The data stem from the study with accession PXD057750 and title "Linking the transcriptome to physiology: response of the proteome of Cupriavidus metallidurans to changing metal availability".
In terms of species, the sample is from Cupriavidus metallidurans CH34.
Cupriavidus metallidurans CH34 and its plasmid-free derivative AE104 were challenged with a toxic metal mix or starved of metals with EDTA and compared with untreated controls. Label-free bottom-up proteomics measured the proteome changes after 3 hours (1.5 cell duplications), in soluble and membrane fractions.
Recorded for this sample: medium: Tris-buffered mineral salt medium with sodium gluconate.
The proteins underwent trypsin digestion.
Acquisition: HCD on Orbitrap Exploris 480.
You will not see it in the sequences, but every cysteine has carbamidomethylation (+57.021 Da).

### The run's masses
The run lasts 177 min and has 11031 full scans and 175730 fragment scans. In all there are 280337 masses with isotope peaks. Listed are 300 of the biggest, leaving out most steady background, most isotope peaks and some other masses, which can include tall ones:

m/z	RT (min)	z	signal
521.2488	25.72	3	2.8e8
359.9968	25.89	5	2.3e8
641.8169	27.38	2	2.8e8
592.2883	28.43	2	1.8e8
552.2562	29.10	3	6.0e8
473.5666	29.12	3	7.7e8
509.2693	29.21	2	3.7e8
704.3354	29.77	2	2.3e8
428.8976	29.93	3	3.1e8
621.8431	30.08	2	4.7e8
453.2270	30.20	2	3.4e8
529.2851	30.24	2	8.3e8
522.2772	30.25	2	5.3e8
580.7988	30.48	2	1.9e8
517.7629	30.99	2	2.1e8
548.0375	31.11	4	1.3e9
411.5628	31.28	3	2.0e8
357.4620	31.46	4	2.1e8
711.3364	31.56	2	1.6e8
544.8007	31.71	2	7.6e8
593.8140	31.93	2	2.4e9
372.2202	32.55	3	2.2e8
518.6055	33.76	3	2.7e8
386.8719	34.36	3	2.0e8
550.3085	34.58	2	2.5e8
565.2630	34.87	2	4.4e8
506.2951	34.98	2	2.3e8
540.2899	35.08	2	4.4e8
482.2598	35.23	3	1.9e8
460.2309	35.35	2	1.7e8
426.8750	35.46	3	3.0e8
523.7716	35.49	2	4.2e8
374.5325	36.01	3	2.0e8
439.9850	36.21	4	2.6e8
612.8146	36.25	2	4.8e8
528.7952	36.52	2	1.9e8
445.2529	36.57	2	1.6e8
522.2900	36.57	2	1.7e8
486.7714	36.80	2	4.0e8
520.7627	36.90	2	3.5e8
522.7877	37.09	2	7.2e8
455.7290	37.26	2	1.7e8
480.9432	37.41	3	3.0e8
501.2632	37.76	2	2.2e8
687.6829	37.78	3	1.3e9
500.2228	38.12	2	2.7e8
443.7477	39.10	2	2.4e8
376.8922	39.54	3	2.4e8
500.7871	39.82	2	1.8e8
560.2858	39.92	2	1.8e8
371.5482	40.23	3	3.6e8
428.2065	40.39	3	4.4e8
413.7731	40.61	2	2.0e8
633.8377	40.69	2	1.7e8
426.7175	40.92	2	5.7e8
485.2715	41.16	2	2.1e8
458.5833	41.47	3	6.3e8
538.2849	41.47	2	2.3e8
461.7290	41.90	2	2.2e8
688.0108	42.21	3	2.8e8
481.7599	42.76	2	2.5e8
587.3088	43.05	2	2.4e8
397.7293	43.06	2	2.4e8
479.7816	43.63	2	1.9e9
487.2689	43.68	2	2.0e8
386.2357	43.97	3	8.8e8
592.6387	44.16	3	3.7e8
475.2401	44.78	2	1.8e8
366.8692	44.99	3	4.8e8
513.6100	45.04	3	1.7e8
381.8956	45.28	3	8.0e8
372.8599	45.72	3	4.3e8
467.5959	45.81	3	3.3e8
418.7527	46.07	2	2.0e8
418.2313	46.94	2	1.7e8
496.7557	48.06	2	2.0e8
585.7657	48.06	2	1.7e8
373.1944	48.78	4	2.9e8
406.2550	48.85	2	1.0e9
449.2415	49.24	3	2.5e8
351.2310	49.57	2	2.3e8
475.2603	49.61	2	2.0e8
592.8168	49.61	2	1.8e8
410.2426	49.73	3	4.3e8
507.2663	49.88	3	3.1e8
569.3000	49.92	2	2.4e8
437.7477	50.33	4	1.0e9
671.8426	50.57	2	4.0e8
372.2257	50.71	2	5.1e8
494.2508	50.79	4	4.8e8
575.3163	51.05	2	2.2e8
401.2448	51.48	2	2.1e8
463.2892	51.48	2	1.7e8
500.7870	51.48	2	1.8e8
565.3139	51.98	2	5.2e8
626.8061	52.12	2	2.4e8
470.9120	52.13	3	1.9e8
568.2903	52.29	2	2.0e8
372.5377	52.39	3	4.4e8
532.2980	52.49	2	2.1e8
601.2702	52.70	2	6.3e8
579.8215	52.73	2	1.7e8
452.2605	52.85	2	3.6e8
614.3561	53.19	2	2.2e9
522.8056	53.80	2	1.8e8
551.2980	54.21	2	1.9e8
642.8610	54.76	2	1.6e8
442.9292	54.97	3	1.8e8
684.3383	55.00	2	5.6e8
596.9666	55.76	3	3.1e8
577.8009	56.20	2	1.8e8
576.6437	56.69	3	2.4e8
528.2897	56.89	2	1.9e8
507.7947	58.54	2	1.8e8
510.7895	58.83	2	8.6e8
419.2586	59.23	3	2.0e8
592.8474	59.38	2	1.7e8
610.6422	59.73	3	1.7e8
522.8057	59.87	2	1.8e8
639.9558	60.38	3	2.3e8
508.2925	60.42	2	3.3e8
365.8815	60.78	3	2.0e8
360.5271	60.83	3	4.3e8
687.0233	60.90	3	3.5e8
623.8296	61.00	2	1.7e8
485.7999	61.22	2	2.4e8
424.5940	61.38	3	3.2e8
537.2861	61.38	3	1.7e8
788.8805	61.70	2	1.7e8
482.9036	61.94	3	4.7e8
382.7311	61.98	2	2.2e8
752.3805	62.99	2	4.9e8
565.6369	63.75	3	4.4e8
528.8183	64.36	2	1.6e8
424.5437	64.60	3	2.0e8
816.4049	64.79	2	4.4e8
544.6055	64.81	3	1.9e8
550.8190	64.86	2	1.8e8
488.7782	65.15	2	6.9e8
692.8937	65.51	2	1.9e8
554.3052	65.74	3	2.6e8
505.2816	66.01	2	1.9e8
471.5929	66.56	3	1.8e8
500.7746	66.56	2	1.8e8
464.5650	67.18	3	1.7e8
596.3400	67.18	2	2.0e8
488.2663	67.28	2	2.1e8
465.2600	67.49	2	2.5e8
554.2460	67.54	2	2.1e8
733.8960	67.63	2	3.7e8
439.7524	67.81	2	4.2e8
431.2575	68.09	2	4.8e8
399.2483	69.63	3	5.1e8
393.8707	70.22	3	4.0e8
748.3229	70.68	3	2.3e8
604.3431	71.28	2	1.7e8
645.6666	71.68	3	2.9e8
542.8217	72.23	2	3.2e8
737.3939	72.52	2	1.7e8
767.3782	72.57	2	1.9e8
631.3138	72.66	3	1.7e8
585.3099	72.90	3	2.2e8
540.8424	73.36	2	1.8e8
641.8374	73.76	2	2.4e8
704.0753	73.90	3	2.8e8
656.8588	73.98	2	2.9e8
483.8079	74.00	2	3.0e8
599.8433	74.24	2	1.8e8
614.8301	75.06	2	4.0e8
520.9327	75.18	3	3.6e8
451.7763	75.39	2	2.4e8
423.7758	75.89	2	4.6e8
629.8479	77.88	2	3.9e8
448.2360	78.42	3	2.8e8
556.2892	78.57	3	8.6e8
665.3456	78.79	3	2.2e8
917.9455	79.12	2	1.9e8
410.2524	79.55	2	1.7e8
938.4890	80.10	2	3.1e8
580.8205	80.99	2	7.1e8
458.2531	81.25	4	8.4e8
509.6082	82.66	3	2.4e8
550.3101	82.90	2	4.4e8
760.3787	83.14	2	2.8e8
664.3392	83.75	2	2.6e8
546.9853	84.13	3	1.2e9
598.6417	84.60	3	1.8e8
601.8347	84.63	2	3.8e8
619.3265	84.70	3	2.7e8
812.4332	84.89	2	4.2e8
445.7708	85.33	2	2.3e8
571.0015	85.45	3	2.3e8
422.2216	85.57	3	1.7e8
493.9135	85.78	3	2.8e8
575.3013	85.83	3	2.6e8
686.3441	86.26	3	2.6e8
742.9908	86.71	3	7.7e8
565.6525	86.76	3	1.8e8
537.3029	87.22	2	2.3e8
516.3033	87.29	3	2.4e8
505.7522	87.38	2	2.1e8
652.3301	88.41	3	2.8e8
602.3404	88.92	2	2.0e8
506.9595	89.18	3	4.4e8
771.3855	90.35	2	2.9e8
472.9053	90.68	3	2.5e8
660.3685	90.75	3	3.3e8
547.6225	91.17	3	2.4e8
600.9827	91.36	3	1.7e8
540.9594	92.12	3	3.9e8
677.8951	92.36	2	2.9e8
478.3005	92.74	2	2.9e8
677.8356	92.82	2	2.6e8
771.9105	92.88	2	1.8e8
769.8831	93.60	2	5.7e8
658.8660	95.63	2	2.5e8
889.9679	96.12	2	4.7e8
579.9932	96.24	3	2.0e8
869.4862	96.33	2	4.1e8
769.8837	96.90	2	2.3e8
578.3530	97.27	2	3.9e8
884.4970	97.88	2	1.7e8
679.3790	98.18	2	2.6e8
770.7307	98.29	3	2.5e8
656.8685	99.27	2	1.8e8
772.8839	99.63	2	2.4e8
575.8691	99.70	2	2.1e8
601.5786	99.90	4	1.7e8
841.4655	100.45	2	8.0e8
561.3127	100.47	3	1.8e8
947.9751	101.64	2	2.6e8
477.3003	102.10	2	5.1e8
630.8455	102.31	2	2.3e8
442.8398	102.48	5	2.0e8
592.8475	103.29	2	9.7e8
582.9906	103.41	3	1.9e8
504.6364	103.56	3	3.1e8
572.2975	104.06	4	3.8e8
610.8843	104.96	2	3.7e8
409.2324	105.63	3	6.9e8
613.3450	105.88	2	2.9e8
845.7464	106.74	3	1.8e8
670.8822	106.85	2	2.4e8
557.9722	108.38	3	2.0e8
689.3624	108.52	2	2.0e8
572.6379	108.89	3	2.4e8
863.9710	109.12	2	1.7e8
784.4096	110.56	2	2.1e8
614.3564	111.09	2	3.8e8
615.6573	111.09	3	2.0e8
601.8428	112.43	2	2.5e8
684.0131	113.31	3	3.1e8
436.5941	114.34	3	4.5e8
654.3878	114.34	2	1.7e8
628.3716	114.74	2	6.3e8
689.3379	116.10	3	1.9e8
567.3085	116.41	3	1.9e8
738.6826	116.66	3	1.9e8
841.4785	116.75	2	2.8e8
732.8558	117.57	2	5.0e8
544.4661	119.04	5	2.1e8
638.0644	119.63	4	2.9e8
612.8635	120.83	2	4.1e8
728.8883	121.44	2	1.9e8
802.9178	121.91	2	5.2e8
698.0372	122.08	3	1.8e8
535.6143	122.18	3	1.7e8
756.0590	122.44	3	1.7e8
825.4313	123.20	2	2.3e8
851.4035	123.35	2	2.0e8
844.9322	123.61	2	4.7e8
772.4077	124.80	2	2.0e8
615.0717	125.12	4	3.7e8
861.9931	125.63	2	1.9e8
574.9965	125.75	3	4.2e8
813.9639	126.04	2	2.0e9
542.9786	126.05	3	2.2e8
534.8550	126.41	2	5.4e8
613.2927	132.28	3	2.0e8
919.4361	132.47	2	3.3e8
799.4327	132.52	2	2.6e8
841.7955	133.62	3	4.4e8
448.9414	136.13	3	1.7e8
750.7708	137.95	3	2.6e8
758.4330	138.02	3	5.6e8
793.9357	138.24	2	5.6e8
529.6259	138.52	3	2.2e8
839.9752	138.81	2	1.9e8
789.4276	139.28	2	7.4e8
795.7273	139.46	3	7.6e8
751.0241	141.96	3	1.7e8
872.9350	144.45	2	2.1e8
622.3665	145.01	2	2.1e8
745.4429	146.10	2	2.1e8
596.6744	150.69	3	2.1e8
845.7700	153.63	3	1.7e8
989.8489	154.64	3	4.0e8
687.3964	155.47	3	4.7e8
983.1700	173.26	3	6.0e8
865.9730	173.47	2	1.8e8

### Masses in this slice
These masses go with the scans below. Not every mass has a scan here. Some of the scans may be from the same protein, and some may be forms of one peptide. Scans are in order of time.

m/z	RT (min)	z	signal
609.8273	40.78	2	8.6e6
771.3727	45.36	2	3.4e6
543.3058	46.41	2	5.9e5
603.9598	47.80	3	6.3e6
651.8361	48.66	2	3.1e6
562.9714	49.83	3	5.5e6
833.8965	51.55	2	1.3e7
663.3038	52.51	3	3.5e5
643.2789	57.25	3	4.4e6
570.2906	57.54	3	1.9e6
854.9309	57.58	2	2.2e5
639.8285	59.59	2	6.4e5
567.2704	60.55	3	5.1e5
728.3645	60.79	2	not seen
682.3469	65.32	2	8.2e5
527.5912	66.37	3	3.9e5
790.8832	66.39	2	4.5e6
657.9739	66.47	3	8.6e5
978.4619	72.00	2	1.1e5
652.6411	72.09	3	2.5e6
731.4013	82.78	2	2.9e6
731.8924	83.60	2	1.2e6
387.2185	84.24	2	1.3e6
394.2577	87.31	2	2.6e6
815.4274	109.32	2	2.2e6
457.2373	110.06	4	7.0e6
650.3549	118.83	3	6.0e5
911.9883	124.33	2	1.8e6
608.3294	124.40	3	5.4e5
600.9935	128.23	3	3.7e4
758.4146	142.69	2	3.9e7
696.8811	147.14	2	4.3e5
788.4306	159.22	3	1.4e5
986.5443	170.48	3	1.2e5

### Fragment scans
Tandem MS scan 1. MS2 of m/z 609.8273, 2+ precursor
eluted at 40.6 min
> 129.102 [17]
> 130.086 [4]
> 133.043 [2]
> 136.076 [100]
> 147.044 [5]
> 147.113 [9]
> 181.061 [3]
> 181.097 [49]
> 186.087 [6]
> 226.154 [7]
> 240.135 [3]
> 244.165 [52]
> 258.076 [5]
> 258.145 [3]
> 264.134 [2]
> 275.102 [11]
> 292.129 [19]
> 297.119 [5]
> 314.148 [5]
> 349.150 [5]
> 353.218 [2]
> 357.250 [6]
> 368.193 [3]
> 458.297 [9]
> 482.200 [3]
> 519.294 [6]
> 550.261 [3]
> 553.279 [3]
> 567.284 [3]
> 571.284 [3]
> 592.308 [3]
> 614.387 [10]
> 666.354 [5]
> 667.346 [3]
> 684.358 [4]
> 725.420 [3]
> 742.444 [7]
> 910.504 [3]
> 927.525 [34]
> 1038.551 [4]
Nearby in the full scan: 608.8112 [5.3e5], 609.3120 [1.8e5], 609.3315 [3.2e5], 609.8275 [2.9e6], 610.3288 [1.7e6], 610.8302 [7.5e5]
Labelled peaks: 129.102 is y1-H2O, 130.086 is y1-NH3, 136.076 is immonium Y, 147.113 is y1, 186.087 is internal QG, 226.154 is y2-H2O, 240.135 is internal GVT-H2O, 244.165 is y2, 258.145 is internal GVT, 264.134 is a2, 275.102 is b2-NH3, 292.129 is b2, 314.148 is internal QGQ, 349.150 is b3, 357.250 is y3, 458.297 is y4, 519.294 is y10-H2O++, 614.387 is y6, 725.420 is y7-NH3, 742.444 is y7, 910.504 is y9-NH3, 927.525 is y9, 1038.551 is y10-NH3
Assignment: YQGQQGVTLPK
Probability correct: 99%

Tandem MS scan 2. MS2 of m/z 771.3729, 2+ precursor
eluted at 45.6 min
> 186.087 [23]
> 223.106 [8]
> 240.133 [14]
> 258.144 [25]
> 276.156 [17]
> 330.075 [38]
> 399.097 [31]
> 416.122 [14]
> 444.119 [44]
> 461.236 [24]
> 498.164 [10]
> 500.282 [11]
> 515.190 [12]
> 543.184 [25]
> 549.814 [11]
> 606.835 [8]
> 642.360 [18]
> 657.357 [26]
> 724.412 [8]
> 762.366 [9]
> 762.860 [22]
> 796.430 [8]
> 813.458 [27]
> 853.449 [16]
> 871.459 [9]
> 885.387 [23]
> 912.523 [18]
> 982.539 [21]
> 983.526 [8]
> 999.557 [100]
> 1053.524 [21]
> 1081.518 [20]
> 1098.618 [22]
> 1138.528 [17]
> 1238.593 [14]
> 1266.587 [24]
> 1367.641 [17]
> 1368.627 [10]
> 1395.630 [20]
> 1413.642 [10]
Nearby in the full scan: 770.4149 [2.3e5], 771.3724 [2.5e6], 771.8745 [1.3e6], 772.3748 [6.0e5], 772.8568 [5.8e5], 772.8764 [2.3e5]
Labelled peaks: no assignments
Assignment: unknown

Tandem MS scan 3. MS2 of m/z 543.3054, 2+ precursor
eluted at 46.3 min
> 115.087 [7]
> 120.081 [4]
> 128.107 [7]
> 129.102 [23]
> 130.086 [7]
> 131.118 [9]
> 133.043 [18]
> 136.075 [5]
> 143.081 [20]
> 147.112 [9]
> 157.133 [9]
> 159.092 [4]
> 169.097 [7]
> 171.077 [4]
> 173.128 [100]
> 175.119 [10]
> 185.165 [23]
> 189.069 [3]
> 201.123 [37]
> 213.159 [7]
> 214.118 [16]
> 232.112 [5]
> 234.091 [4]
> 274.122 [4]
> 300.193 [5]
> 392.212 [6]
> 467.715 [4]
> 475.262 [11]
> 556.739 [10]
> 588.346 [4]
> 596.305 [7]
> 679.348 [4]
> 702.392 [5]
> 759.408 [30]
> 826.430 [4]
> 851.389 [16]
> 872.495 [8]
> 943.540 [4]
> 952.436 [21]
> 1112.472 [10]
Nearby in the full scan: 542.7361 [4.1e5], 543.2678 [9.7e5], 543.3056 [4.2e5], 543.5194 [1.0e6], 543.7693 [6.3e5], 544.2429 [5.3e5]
Labelled peaks: 115.087 is a2, 143.081 is b2, 175.119 is y1, 214.118 is b3, 475.262 is y5, 588.346 is y6, 702.392 is y7, 759.408 is y8, 872.495 is y9, 943.540 is y10
Assignment: AAALGNLSAAAR
Probability correct: 99%

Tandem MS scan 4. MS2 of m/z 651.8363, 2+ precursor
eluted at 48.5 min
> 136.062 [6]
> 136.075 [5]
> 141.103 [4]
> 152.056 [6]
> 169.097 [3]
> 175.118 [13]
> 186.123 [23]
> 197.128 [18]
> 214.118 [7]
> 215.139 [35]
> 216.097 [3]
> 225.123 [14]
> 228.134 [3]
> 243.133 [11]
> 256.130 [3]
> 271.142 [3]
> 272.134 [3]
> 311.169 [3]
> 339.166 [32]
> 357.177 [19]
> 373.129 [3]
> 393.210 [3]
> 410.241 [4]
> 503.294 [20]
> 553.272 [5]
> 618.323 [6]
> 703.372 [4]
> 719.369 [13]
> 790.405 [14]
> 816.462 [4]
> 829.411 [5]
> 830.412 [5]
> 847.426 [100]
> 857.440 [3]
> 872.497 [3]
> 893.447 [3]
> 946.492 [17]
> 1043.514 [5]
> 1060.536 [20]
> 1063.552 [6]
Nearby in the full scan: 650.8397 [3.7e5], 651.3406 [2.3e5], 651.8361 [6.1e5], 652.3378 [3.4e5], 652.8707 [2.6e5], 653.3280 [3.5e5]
Labelled peaks: 175.118 is y1, 186.123 is internal NV-CO, 214.118 is internal NV, 215.139 is a2, 225.123 is b2-H2O, 228.134 is internal IN, 243.133 is b2, 271.142 is internal NVG, 272.134 is y2-NH3, 339.166 is b3-H2O, 357.177 is b3, 503.294 is y4, 618.323 is y5, 719.369 is y6, 790.405 is y7, 829.411 is y8-H2O, 830.412 is y8-H2O isotope, 847.426 is y8, 946.492 is y9, 1043.514 is y10-NH3, 1060.536 is y10
Assignment: EINVGATDTLNR
Probability correct: 99%

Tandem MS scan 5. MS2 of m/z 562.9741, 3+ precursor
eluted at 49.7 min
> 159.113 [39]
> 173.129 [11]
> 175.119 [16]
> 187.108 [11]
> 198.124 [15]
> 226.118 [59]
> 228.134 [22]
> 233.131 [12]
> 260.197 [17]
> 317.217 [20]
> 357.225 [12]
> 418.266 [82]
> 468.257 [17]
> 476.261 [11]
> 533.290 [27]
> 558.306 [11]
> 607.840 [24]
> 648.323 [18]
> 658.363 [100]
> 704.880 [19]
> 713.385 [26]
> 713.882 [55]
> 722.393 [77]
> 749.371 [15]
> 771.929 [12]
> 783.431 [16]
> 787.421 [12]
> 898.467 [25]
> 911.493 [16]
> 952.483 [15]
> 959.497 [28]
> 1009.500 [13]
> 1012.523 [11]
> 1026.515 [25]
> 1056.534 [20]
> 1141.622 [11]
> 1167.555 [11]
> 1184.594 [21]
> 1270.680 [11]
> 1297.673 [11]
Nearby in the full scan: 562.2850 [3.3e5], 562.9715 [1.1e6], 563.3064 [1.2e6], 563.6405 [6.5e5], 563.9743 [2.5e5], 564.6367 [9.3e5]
Labelled peaks: no assignments
Assignment: none found

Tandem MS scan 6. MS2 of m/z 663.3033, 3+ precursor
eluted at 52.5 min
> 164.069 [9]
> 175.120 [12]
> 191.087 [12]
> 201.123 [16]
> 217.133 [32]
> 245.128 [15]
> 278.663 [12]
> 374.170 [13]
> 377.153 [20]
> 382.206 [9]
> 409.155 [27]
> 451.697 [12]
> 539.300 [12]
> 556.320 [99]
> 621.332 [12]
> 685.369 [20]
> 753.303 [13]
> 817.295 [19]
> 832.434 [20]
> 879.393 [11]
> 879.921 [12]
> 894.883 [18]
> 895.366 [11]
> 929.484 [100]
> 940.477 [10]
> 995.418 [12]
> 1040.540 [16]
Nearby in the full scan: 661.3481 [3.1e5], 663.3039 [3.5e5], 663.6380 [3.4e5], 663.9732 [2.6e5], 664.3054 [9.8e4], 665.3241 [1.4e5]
Labelled peaks: 175.120 is y1, 191.087 is a2, 217.133 is internal PF-CO, 245.128 is internal PF, 278.663 is y5++, 374.170 is internal EPF, 382.206 is internal PGQV, 409.155 is b7++, 539.300 is y5-NH3, 556.320 is y5, 685.369 is y6, 753.303 is b7-CH4SO, 817.295 is b7, 832.434 is y7, 929.484 is y8
Assignment: M[Oxidation]AEQHGM[Oxidation]IEPFEPGQVR
Probability correct: 90%

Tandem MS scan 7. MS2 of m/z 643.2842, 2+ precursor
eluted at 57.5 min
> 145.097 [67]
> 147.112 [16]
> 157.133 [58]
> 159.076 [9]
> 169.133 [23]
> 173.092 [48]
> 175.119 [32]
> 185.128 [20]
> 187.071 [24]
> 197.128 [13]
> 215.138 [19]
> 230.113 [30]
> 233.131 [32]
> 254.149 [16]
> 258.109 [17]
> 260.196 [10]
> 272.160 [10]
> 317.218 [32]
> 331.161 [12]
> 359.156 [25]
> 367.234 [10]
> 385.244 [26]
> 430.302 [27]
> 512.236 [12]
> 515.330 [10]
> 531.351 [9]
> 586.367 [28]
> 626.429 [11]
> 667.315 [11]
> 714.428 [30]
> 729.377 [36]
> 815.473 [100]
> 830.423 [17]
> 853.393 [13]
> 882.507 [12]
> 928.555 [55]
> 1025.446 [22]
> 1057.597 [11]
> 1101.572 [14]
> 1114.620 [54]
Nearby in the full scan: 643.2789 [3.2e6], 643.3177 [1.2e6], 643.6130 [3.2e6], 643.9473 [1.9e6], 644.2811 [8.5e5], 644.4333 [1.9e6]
Labelled peaks: no assignments
Assignment: no peptide assigned

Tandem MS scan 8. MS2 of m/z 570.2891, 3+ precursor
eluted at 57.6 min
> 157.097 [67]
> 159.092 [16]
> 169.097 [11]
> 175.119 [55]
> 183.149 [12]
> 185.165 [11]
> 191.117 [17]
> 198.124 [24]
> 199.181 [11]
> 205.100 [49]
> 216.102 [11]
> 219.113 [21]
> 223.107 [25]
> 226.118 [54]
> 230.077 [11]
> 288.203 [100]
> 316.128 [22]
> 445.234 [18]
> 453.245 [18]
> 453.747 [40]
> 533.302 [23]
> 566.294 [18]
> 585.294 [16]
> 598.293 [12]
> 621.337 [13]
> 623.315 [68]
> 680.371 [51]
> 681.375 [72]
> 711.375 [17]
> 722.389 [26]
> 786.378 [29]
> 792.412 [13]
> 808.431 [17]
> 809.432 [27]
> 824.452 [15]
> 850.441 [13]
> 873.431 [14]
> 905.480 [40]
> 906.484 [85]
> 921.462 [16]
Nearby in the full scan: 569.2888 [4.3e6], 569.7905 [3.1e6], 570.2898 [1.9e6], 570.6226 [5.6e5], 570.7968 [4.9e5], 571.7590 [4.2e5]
Labelled peaks: 175.119 is y1, 288.203 is y2, 566.294 is y4, 623.315 is y5, 786.378 is y6, 905.480 is b9-H2O
Assignment: KIVSYGTSSYGYDIR
Probability correct: 90%

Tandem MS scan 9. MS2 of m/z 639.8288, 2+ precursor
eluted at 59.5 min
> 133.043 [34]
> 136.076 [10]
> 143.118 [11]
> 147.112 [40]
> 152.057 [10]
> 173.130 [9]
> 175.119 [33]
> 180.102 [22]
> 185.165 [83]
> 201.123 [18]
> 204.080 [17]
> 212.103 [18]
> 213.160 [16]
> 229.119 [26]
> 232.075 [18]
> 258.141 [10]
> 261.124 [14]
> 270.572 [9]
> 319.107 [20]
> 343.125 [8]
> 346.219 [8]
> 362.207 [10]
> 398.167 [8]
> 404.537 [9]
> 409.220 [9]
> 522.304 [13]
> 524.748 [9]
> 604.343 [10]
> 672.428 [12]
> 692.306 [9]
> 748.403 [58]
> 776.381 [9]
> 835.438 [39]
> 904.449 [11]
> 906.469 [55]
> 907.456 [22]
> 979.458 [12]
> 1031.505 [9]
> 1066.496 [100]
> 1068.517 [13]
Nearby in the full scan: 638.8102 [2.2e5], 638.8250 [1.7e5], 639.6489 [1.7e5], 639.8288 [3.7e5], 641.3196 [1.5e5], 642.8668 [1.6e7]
Labelled peaks: 133.043 is immonium C(cam), 136.076 is immonium Y, 175.119 is y1, 185.165 is a2, 204.080 is internal CA-CO, 213.160 is b2, 232.075 is internal CA, 319.107 is internal CAS, 409.220 is y7-H2O++, 522.304 is y4, 524.748 is y9-H2O++, 748.403 is y6, 835.438 is y7, 906.469 is y8, 1066.496 is y9
Assignment: VICASPEYLAR
Probability correct: 99%

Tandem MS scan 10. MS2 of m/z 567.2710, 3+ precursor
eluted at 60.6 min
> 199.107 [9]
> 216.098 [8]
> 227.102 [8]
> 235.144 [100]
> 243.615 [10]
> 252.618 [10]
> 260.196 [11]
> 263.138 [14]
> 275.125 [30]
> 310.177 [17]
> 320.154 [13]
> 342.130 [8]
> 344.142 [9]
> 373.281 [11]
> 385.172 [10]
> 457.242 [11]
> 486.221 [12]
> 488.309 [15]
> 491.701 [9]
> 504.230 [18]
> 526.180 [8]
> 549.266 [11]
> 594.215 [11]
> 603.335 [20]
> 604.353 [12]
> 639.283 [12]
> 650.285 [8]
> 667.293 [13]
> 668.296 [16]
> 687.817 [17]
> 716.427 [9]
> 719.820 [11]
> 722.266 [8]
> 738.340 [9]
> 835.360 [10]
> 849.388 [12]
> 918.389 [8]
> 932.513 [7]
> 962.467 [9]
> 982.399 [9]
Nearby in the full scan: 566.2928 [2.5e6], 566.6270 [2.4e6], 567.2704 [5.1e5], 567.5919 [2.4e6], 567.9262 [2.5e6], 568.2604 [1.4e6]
Labelled peaks: 526.180 is b4, 738.340 is b6, 849.388 is y7, 962.467 is y8
Assignment: NHNCLVLGDQSTWR
Probability correct: 60%

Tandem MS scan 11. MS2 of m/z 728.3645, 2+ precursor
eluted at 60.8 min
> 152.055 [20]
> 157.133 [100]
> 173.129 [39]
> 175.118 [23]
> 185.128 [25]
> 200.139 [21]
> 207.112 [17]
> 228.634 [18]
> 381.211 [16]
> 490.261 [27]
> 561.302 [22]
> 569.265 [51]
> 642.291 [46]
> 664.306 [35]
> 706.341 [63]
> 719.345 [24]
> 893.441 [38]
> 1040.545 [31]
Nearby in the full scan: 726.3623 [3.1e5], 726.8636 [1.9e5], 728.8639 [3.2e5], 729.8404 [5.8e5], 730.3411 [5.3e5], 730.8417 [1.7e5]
Labelled peaks: 157.133 is a2, 185.128 is b2, 490.261 is y5, 561.302 is y6, 893.441 is y9
Assignment: AISGSFGFQAGAQSK
Probability correct: 90%

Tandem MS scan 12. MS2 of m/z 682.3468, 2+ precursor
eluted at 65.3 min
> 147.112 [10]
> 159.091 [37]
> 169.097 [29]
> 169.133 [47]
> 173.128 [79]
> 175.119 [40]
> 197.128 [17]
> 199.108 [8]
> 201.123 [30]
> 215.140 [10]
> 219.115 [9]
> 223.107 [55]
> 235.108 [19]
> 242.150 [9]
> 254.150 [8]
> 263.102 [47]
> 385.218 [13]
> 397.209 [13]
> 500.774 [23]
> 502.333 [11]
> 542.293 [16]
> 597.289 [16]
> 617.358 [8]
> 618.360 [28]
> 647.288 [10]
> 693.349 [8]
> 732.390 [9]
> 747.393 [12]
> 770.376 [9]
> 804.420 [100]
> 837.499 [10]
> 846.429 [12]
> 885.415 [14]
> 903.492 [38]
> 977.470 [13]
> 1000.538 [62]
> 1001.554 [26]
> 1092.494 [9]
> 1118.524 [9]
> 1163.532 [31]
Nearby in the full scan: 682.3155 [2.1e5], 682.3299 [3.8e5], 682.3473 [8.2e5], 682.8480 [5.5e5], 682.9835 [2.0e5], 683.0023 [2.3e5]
Labelled peaks: 169.133 is internal PV-CO, 175.119 is y1, 197.128 is internal PV, 199.108 is internal TP, 235.108 is a2, 254.150 is internal PVG, 263.102 is b2, 500.774 is y10++, 542.293 is y11-H2O++, 618.360 is y6, 747.393 is y7, 804.420 is y8, 903.492 is y9, 1000.538 is y10
Assignment: FDTPVGESAVSVR
Probability correct: 99%

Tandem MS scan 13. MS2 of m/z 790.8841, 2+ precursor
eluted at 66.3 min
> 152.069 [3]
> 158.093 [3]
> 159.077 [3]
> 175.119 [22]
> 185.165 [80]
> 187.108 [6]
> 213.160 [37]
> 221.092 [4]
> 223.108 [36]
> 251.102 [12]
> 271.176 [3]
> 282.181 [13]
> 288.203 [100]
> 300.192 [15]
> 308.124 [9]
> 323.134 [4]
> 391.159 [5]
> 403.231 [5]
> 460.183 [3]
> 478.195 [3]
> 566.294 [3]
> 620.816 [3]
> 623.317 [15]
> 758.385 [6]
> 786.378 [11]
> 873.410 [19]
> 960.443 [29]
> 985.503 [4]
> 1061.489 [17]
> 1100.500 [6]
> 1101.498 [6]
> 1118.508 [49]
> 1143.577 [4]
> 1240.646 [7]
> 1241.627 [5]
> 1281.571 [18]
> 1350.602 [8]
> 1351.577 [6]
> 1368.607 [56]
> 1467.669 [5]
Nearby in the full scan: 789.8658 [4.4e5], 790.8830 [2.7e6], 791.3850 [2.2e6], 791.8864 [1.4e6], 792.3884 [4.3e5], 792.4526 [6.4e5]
Compared with scan 8, the neutral mass is about 128.09 Da lighter. Recurring here: scan 8's y1, y2, y4, y5 and y6.
Labelled peaks: 158.093 is y1-NH3, 159.077 is internal GT, 175.119 is y1, 185.165 is a2, 187.108 is internal VS, 213.160 is b2, 221.092 is internal YG, 223.108 is internal SY-CO, 251.102 is internal SY, 271.176 is y2-NH3, 282.181 is b3-H2O, 288.203 is y2, 300.192 is b3, 308.124 is internal SYG, 403.231 is y3, 566.294 is y4, 623.317 is y5, 786.378 is y6, 873.410 is y7, 960.443 is y8, 1061.489 is y9, 1100.500 is y10-H2O, 1101.498 is y10-H2O isotope, 1118.508 is y10, 1281.571 is y11, 1350.602 is y12-H2O, 1351.577 is y12-NH3, 1368.607 is y12, 1467.669 is y13
Assignment: IVSYGTSSYGYDIR
Probability correct: 99%

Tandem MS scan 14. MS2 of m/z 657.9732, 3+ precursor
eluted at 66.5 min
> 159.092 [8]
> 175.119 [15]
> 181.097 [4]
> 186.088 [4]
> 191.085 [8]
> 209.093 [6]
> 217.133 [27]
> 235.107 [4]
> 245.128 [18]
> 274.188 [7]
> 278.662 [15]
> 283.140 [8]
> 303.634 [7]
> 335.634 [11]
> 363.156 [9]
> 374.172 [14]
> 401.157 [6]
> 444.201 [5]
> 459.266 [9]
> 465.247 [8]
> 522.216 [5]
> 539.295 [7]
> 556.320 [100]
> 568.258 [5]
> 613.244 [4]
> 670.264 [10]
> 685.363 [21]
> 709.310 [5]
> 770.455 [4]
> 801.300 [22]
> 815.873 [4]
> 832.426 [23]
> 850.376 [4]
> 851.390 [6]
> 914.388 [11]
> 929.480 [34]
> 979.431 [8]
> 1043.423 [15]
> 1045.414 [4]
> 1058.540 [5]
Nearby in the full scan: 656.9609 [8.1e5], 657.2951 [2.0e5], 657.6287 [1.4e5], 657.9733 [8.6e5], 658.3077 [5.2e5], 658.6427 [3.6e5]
Against scan 6, the neutral mass is about 15.99 Da lighter. The peaks in common include scan 6's y1, y5, y5++, y6, y7 and y8. Moved by the same mass, divided by the ion's charge: scan 6's b7 to 801.300, b7++ to 401.157.
Labelled peaks: 175.119 is y1, 186.088 is internal GQ, 191.085 is a2, 217.133 is internal PF-CO, 245.128 is internal PF, 274.188 is y2, 278.662 is y5++, 283.140 is internal PGQ, 335.634 is b6++, 374.172 is internal MIE, 401.157 is b7++, 459.266 is y4, 465.247 is y8++, 522.216 is b9++, 539.295 is y5-NH3, 556.320 is y5, 613.244 is b5, 670.264 is b6, 685.363 is y6, 801.300 is b7, 832.426 is y7, 914.388 is b8, 929.480 is y8, 979.431 is b9-CH4SO, 1043.423 is b9, 1058.540 is y9
Assignment: M[Oxidation]AEQHGMIEPFEPGQVR
Probability correct: 98%

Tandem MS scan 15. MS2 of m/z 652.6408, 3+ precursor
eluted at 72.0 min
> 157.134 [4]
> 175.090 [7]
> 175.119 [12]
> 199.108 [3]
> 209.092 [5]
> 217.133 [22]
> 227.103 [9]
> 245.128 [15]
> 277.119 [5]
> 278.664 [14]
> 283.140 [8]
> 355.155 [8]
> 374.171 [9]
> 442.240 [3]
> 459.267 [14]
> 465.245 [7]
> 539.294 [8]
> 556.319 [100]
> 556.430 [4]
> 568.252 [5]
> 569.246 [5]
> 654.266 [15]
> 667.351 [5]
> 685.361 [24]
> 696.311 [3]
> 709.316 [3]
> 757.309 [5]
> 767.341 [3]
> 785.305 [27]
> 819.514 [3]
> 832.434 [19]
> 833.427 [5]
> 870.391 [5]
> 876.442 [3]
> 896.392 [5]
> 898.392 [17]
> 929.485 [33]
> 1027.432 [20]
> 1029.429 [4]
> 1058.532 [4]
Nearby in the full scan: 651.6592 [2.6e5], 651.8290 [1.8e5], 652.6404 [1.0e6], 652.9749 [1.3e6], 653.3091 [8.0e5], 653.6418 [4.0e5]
Against scan 14, this peptide measures about 16.00 Da lighter. Recurring here: that scan's y4, y5, y5++, y6, y7, y8, y8++ and y9. Shifted by that mass: scan 14's b6 to 654.266, b7 to 785.305, b8 to 898.392, b9 to 1027.432.
Labelled peaks: 175.090 is a2, 175.119 is y1, 199.108 is internal EP-CO, 209.092 is internal EP-H2O, 217.133 is internal PF-CO, 227.103 is internal EP, 245.128 is internal PF, 277.119 is internal FE, 278.664 is y5++, 283.140 is internal PGQ, 374.171 is internal EPF, 442.240 is y4-NH3, 459.267 is y4, 465.245 is y8++, 539.294 is y5-NH3, 556.319 is y5, 654.266 is b6, 667.351 is y6-H2O, 685.361 is y6, 757.309 is a7, 785.305 is b7, 832.434 is y7, 870.391 is a8, 898.392 is b8, 929.485 is y8, 1027.432 is b9, 1058.532 is y9
Assignment: MAEQHGMIEPFEPGQVR
Probability correct: 99%

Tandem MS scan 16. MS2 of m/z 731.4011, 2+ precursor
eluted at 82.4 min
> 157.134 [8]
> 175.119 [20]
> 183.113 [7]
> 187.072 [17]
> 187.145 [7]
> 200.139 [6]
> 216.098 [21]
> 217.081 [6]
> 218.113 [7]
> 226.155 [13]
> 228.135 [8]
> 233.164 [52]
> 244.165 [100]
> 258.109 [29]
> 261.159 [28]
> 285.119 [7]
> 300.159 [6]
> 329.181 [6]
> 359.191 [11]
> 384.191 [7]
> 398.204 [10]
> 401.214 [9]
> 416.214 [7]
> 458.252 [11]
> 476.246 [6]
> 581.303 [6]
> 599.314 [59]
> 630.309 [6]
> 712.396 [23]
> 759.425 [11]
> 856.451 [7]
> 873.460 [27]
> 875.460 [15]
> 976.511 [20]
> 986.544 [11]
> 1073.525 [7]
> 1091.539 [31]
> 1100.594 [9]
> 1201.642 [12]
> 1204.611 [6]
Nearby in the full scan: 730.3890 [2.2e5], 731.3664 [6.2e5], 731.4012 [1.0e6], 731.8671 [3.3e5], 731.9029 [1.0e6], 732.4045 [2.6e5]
Labelled peaks: 200.139 is internal NI-CO, 216.098 is internal TN, 226.155 is y2-H2O, 228.135 is internal NI, 233.164 is a2, 244.165 is y2, 261.159 is b2, 329.181 is internal TNI, 359.191 is y3, 416.214 is internal INST, 458.252 is y4, 476.246 is b4, 759.425 is y7, 856.451 is y8-NH3, 873.460 is y8, 986.544 is y9, 1100.594 is y10, 1201.642 is y11
Assignment: IFTNINSTIVDPK
Probability correct: 99%

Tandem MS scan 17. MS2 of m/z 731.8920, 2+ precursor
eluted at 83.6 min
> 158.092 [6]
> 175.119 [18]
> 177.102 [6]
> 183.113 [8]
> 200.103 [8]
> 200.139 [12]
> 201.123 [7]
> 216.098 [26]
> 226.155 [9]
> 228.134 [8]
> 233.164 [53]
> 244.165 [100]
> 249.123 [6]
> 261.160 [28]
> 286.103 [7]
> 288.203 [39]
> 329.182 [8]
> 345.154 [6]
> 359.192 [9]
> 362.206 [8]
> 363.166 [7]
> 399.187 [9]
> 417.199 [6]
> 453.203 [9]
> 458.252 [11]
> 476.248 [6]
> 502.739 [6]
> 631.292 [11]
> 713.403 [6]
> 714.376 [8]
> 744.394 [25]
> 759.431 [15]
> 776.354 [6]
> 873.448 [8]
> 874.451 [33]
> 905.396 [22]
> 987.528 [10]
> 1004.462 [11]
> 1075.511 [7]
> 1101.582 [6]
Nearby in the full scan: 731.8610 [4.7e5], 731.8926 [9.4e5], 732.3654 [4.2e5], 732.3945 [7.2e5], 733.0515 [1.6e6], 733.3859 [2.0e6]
Compared with scan 16, this peptide measures about 0.98 Da heavier. Recurring here: scan 16's b2, b4, y2, y3 and y7. Moved by the same mass: scan 16's y8 to 874.451, y9 to 987.528, y10 to 1101.582.
Labelled peaks: 200.139 is internal NI-CO, 216.098 is internal TN, 226.155 is y2-H2O, 228.134 is internal NI, 233.164 is a2, 244.165 is y2, 249.123 is internal FT, 261.160 is b2, 329.182 is internal TNI, 345.154 is internal FTN-H2O, 359.192 is y3, 362.206 is b3, 363.166 is internal FTN, 417.199 is internal IN[Deamidated]ST, 476.248 is b4, 759.431 is y7, 874.451 is y8, 987.528 is y9, 1101.582 is y10
Assignment: IFTNIN[Deamidated]STIVDPK
Probability correct: 99%

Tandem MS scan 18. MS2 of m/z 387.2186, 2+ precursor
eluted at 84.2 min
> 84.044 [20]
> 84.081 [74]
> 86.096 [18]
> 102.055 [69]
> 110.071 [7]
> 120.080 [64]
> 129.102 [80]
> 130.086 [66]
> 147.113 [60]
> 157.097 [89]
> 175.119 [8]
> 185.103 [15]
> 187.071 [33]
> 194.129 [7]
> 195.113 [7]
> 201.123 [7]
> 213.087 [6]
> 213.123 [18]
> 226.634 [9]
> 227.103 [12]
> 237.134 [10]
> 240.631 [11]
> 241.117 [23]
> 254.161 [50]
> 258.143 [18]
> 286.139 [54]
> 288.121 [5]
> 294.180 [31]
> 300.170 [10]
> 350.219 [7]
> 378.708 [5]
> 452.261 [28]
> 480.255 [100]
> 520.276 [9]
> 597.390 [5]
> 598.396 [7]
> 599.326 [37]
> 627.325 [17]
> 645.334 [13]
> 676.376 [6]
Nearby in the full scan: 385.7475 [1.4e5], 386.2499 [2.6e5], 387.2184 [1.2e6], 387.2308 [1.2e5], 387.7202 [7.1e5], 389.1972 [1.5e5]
Labelled peaks: no assignments
Assignment: none found

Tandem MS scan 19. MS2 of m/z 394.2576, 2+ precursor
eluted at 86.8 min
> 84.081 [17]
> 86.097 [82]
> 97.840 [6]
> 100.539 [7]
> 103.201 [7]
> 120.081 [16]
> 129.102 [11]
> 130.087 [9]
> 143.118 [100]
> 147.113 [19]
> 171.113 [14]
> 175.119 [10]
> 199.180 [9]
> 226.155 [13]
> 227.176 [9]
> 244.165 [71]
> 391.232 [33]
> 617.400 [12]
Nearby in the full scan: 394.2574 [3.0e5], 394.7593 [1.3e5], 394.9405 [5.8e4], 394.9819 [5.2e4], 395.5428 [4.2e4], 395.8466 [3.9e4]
Labelled peaks: 84.081 is immonium K-NH3, 86.097 is immonium L/I, 120.081 is immonium F, 129.102 is y1-H2O, 130.087 is y1-NH3, 143.118 is a2, 147.113 is y1, 171.113 is b2, 199.180 is internal IL-CO, 226.155 is y2-H2O, 227.176 is internal IL, 244.165 is y2, 391.232 is y3, 617.400 is y5
Assignment: GILIFPK
Probability correct: 98%

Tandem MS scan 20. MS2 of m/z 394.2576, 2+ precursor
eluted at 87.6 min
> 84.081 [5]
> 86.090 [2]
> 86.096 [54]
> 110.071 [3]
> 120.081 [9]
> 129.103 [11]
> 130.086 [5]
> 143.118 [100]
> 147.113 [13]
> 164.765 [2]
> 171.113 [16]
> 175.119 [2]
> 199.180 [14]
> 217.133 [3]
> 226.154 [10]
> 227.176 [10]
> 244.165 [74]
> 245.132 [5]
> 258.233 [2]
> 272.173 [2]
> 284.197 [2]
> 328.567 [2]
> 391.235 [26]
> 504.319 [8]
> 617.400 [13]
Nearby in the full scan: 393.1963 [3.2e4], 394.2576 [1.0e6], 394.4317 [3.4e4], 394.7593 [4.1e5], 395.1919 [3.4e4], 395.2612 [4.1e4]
The same precursor as scan 19. Shared peaks include scan 19's b2, y1, y2, y3 and y5.
Labelled peaks: 84.081 is immonium K-NH3, 86.096 is immonium L/I, 120.081 is immonium F, 129.103 is y1-H2O, 130.086 is y1-NH3, 143.118 is a2, 147.113 is y1, 171.113 is b2, 199.180 is internal IL-CO, 226.154 is y2-H2O, 227.176 is internal IL, 244.165 is y2, 284.197 is b3, 391.235 is y3, 504.319 is y4, 617.400 is y5
Assignment: GILIFPK
Probability correct: 99%

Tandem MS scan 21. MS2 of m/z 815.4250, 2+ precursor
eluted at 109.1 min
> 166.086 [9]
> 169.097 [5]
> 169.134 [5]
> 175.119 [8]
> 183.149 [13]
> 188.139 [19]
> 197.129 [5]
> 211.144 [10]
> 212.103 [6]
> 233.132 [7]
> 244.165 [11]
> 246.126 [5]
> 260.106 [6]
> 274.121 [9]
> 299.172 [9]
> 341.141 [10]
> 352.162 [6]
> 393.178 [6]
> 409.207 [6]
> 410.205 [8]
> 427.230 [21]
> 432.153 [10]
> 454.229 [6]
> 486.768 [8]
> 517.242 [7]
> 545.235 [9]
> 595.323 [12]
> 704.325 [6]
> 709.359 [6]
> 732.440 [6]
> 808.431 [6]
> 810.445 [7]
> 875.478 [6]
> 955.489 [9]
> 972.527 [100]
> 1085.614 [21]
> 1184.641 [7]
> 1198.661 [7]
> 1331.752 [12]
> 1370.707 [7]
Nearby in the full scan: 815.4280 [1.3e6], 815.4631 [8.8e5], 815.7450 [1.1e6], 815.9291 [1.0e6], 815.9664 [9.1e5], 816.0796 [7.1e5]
Labelled peaks: 175.119 is y1, 432.153 is b4, 486.768 is y9++, 517.242 is a5, 545.235 is b5, 875.478 is y8, 955.489 is y9-NH3, 972.527 is y9, 1085.614 is y10
Assignment: GDVCIIPPNSFALAR
Probability correct: 90%

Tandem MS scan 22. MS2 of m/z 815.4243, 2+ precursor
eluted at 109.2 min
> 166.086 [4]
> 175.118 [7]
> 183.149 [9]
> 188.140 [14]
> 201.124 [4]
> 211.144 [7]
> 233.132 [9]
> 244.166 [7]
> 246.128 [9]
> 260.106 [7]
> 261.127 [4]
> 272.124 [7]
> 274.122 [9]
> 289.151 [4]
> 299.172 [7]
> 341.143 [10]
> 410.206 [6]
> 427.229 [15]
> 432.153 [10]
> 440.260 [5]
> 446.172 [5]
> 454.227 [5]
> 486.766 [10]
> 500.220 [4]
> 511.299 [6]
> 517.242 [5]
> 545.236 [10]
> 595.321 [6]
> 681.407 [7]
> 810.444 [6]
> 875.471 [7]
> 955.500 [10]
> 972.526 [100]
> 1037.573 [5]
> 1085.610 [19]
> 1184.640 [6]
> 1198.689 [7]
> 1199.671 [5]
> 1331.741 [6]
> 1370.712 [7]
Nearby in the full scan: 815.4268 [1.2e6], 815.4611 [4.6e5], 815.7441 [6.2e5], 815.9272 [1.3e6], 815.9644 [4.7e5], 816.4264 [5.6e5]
The same precursor as scan 21 and at about the same time. The peaks in common include scan 21's b4, b5, y1, y8, y9, y9++ and y10.
Labelled peaks: 175.118 is y1, 183.149 is internal IP-CO, 211.144 is internal IP, 246.128 is internal CI-CO, 260.106 is internal VC, 272.124 is b3, 274.122 is internal CI, 432.153 is b4, 486.766 is y9++, 517.242 is a5, 545.236 is b5, 875.471 is y8, 955.500 is y9-NH3, 972.526 is y9, 1085.610 is y10, 1198.689 is y11
Assignment: GDVCIIPPNSFALAR
Probability correct: 90%

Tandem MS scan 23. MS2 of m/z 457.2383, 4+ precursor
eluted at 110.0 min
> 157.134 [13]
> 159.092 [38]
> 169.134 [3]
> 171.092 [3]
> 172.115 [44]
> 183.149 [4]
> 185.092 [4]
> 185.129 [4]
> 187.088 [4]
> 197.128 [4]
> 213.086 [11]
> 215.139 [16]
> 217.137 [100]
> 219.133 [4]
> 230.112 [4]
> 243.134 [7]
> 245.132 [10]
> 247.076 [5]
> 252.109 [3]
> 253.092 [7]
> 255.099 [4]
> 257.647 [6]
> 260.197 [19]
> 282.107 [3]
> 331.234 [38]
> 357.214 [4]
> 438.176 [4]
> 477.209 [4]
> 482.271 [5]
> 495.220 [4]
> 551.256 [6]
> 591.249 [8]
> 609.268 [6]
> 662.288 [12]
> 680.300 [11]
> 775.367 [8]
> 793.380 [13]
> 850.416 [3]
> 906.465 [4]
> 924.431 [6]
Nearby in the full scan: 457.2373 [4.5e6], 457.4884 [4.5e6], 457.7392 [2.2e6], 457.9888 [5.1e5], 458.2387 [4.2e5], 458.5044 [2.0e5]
Labelled peaks: no assignments
Assignment: not identified

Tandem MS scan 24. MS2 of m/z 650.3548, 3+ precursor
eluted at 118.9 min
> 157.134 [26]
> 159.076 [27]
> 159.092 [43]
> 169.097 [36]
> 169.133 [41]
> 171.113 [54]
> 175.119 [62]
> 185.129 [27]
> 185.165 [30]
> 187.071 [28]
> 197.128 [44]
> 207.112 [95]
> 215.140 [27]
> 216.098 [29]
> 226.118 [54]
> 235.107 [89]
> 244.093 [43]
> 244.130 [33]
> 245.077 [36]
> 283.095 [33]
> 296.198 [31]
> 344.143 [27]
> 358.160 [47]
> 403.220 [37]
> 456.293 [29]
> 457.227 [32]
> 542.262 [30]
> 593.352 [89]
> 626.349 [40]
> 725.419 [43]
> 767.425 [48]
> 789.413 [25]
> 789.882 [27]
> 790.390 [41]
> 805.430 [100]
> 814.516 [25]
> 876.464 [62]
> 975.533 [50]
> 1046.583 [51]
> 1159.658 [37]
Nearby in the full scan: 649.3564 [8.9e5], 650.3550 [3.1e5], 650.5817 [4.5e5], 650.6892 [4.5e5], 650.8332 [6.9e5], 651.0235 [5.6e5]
Labelled peaks: 157.134 is internal LA-CO, 169.097 is internal AP, 171.113 is internal AV, 175.119 is y1, 185.129 is internal LA, 207.112 is a2, 235.107 is b2, 245.077 is internal DE, 344.143 is internal VDE, 358.160 is internal DEL, 403.220 is y7++, 456.293 is y4, 457.227 is internal VDEL, 593.352 is y5, 790.390 is b7, 805.430 is y7, 876.464 is y8, 975.533 is y9, 1046.583 is y10, 1159.658 is y11
Assignment: YAVDELVLAVAPDHPLAR
Probability correct: 99%

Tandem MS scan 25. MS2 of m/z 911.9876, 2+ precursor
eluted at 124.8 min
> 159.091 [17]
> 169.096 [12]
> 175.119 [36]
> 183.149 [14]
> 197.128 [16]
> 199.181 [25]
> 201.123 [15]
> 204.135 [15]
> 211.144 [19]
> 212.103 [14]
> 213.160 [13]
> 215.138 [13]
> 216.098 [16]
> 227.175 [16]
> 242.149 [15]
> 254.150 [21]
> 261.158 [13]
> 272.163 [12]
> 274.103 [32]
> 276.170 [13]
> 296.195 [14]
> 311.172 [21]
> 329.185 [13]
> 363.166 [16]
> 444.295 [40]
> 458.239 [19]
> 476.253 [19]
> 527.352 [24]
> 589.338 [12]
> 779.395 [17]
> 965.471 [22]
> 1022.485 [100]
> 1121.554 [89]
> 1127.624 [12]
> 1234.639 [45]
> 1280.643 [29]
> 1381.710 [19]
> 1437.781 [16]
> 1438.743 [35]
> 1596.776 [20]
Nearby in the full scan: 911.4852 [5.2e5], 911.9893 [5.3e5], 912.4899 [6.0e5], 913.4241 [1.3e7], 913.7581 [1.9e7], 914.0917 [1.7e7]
Labelled peaks: 175.119 is y1, 199.181 is a2, 201.123 is internal LS, 213.160 is internal IV, 216.098 is internal SAG, 227.175 is b2, 261.158 is internal FI, 296.195 is b3-H2O, 363.166 is internal SAGF, 444.295 is y4, 589.338 is b6, 779.395 is y7, 965.471 is y9, 1022.485 is y10, 1121.554 is y11, 1234.639 is y12, 1381.710 is y13, 1438.743 is y14, 1596.776 is y16
Assignment: LLSAGFIVGGEYGDGVLR
Probability correct: 99%

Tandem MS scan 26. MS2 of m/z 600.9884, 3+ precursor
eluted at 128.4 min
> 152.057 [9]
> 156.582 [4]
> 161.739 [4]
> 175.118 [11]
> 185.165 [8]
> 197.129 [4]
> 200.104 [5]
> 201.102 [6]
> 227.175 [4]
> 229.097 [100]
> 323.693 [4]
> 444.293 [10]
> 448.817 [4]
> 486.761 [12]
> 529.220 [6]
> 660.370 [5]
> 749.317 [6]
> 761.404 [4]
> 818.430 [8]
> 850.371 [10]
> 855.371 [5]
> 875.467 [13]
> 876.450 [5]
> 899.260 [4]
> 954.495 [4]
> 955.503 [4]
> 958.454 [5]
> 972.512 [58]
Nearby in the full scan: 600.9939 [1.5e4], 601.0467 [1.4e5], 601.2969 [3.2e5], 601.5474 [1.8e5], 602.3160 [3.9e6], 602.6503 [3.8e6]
Labelled peaks: no assignments
Assignment: unknown

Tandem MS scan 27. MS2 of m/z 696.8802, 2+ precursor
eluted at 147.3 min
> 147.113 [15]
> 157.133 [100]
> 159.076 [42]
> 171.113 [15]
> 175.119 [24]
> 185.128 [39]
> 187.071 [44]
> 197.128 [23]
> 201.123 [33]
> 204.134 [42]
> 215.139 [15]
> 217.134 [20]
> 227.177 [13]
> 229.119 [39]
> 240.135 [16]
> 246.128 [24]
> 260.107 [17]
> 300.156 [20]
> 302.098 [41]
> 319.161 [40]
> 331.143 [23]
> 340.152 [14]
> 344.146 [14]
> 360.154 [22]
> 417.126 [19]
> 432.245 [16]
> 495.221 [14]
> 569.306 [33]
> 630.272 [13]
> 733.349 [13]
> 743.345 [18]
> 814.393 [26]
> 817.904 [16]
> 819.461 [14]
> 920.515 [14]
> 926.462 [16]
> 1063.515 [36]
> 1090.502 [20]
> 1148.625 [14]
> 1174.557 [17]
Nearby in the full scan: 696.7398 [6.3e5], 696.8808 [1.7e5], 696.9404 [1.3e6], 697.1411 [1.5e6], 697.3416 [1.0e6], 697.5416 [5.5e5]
Labelled peaks: 175.119 is y1, 217.134 is a2, 360.154 is b3, 819.461 is y7, 920.515 is y8, 1148.625 is y10
Assignment: PFDLTDIAVFVR
Probability correct: 90%
Likely interfering peptide: ALDEKGEAFELDADDLLAVCIQHEIDHLDGK/5 at m/z 696.74, with 147.113 is y1, 185.128 is b2, 204.134 is y2, 300.156 is b3, 319.161 is y3, 432.245 is y4, 814.393 is b8, 1063.515 is y9, 1090.502 is b10

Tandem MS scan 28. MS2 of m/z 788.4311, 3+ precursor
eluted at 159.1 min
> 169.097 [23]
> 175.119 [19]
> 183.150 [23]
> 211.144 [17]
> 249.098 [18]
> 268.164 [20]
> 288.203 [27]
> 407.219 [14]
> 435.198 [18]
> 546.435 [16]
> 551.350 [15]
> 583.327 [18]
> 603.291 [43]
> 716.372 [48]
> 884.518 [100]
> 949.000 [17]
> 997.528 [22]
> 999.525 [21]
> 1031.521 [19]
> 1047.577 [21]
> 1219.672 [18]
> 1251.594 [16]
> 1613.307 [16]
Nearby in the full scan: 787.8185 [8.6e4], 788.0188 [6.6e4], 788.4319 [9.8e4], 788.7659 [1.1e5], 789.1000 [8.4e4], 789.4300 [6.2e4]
Labelled peaks: 169.097 is internal PA, 175.119 is y1, 183.150 is internal IP-CO, 211.144 is internal IP, 249.098 is b2, 268.164 is internal PGI, 288.203 is y2, 407.219 is b8++, 435.198 is b4, 603.291 is b6, 716.372 is b7, 884.518 is y8, 1031.521 is b10, 1047.577 is y9, 1219.672 is y11
Assignment: [Gln->pyro-Glu]-QHVSPAIPAFLATYPGITLDLR
Probability correct: 99%

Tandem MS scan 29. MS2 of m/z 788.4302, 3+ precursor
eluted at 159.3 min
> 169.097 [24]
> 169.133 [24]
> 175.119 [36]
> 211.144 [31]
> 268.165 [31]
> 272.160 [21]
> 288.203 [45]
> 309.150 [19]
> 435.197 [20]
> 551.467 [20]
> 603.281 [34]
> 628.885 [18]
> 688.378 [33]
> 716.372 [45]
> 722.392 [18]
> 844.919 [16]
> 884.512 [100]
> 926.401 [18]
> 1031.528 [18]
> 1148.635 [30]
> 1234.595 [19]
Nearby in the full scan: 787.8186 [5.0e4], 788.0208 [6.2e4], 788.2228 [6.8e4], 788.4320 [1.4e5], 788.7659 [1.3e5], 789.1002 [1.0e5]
The same precursor as scan 28 and at about the same time. The peaks in common include scan 28's b4, b6, b7, b10, y1, y2 and y8.
Labelled peaks: 169.097 is internal PA, 175.119 is y1, 211.144 is internal IP, 268.165 is internal PGI, 272.160 is internal GIT, 288.203 is y2, 435.197 is b4, 603.281 is b6, 688.378 is a7, 716.372 is b7, 884.512 is y8, 1031.528 is b10, 1148.635 is y10
Assignment: [Gln->pyro-Glu]-QHVSPAIPAFLATYPGITLDLR
Probability correct: 90%

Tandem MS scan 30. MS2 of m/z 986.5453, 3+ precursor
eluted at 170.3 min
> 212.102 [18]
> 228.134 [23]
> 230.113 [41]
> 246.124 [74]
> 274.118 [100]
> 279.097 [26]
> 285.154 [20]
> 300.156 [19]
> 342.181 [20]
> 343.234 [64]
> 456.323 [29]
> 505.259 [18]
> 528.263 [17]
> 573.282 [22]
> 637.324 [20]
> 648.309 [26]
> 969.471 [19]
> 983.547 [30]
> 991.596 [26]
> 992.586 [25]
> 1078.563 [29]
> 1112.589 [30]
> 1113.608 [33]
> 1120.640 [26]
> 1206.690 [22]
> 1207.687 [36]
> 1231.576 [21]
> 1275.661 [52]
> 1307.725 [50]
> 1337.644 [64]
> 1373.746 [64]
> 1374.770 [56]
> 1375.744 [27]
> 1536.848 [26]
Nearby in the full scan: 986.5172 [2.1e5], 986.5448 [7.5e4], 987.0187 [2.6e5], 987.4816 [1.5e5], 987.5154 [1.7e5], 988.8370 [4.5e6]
Labelled peaks: 983.547 is b9, 1078.563 is y9, 1112.589 is b10, 1275.661 is b11, 1373.746 is y12
Assignment: RGELVTVLDEYPVLPVVSIWAVYPSR
Probability correct: 60%
Likely interfering peptide: SWYDLTSQAFAVFLPVK/2 at m/z 986.52, with 274.118 is b2, 343.234 is y3, 991.596 is y9, 1206.690 is y11, 1307.725 is y12

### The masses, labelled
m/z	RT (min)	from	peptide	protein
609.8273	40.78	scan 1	YQGQQGVTLPK	dcd
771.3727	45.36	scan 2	not assigned	-
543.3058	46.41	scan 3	AAALGNLSAAAR	Transcriptional regulator, LysR-family (Q1LQE7)
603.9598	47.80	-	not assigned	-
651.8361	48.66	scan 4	EINVGATDTLNR	Lipoprotein (Q1LIS1)
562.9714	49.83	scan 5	not assigned	-
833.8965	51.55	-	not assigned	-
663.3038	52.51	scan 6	M[Oxidation]AEQHGM[Oxidation]IEPFEPGQVR	dcd
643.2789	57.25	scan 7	not assigned	-
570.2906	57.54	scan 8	KIVSYGTSSYGYDIR	dcd
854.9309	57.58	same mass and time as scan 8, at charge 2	KIVSYGTSSYGYDIR	dcd
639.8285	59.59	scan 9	VICASPEYLAR	Transcriptional regulator, LysR-family (Q1LQE7)
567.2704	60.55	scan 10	NHNCLVLGDQSTWR (uncertain)	Transcriptional regulator, LysR-family (Q1LQE7), if the peptide is right
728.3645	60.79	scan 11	AISGSFGFQAGAQSK	Lipoprotein (Q1LIS1)
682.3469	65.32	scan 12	FDTPVGESAVSVR	Transcriptional regulator, LysR-family (Q1LQE7)
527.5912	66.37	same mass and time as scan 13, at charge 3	IVSYGTSSYGYDIR	dcd
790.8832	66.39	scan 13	IVSYGTSSYGYDIR	dcd
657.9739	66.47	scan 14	M[Oxidation]AEQHGMIEPFEPGQVR	dcd
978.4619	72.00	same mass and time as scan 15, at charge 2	MAEQHGMIEPFEPGQVR	dcd
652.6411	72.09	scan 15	MAEQHGMIEPFEPGQVR	dcd
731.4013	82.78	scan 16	IFTNINSTIVDPK	dcd
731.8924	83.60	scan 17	IFTNIN[Deamidated]STIVDPK	dcd
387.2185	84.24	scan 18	not assigned	-
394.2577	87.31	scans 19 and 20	GILIFPK	Lipoprotein (Q1LIS1)
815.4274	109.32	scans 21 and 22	GDVCIIPPNSFALAR	dcd
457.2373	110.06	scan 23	not assigned	-
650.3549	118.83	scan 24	YAVDELVLAVAPDHPLAR	Transcriptional regulator, LysR family (Q1LD11)
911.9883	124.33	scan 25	LLSAGFIVGGEYGDGVLR	Lipoprotein (Q1LIS1)
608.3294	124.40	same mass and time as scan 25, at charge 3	LLSAGFIVGGEYGDGVLR	Lipoprotein (Q1LIS1)
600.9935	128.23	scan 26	not assigned	-
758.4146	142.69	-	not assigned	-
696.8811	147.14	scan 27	PFDLTDIAVFVR	Transcriptional regulator, LysR-family (Q1LQE7)
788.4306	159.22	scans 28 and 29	[Gln->pyro-Glu]-QHVSPAIPAFLATYPGITLDLR	Transcriptional regulator, LysR-family (Q1LQE7)
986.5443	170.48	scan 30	RGELVTVLDEYPVLPVVSIWAVYPSR (uncertain)	Transcriptional regulator, LysR-family (Q1LQE7), if the peptide is right

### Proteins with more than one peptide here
- Scans 1, 6, 8, 13, 14, 15, 16, 17, 21 and 22: 6 peptides of dCTP deaminase (dcd, Q1LJP8). These scans cover residues 12-28, 34-48, 55-67, 79-93 and 177-187 of its 188 residues.
- Scans 3, 9, 12, 27, 28 and 29: 5 peptides of Transcriptional regulator, LysR-family (Rmet_0743, Q1LQE7). These scans cover residues 2-25, 106-127, 165-175 and 201-213 of its 310 residues. Scans 10 and 30 may belong here too.
- Scans 4, 11, 19, 20 and 25: 4 peptides of Lipoprotein (Rmet_3083, Q1LIS1). These scans cover residues 79-90, 107-131 and 142-156 of its 231 residues.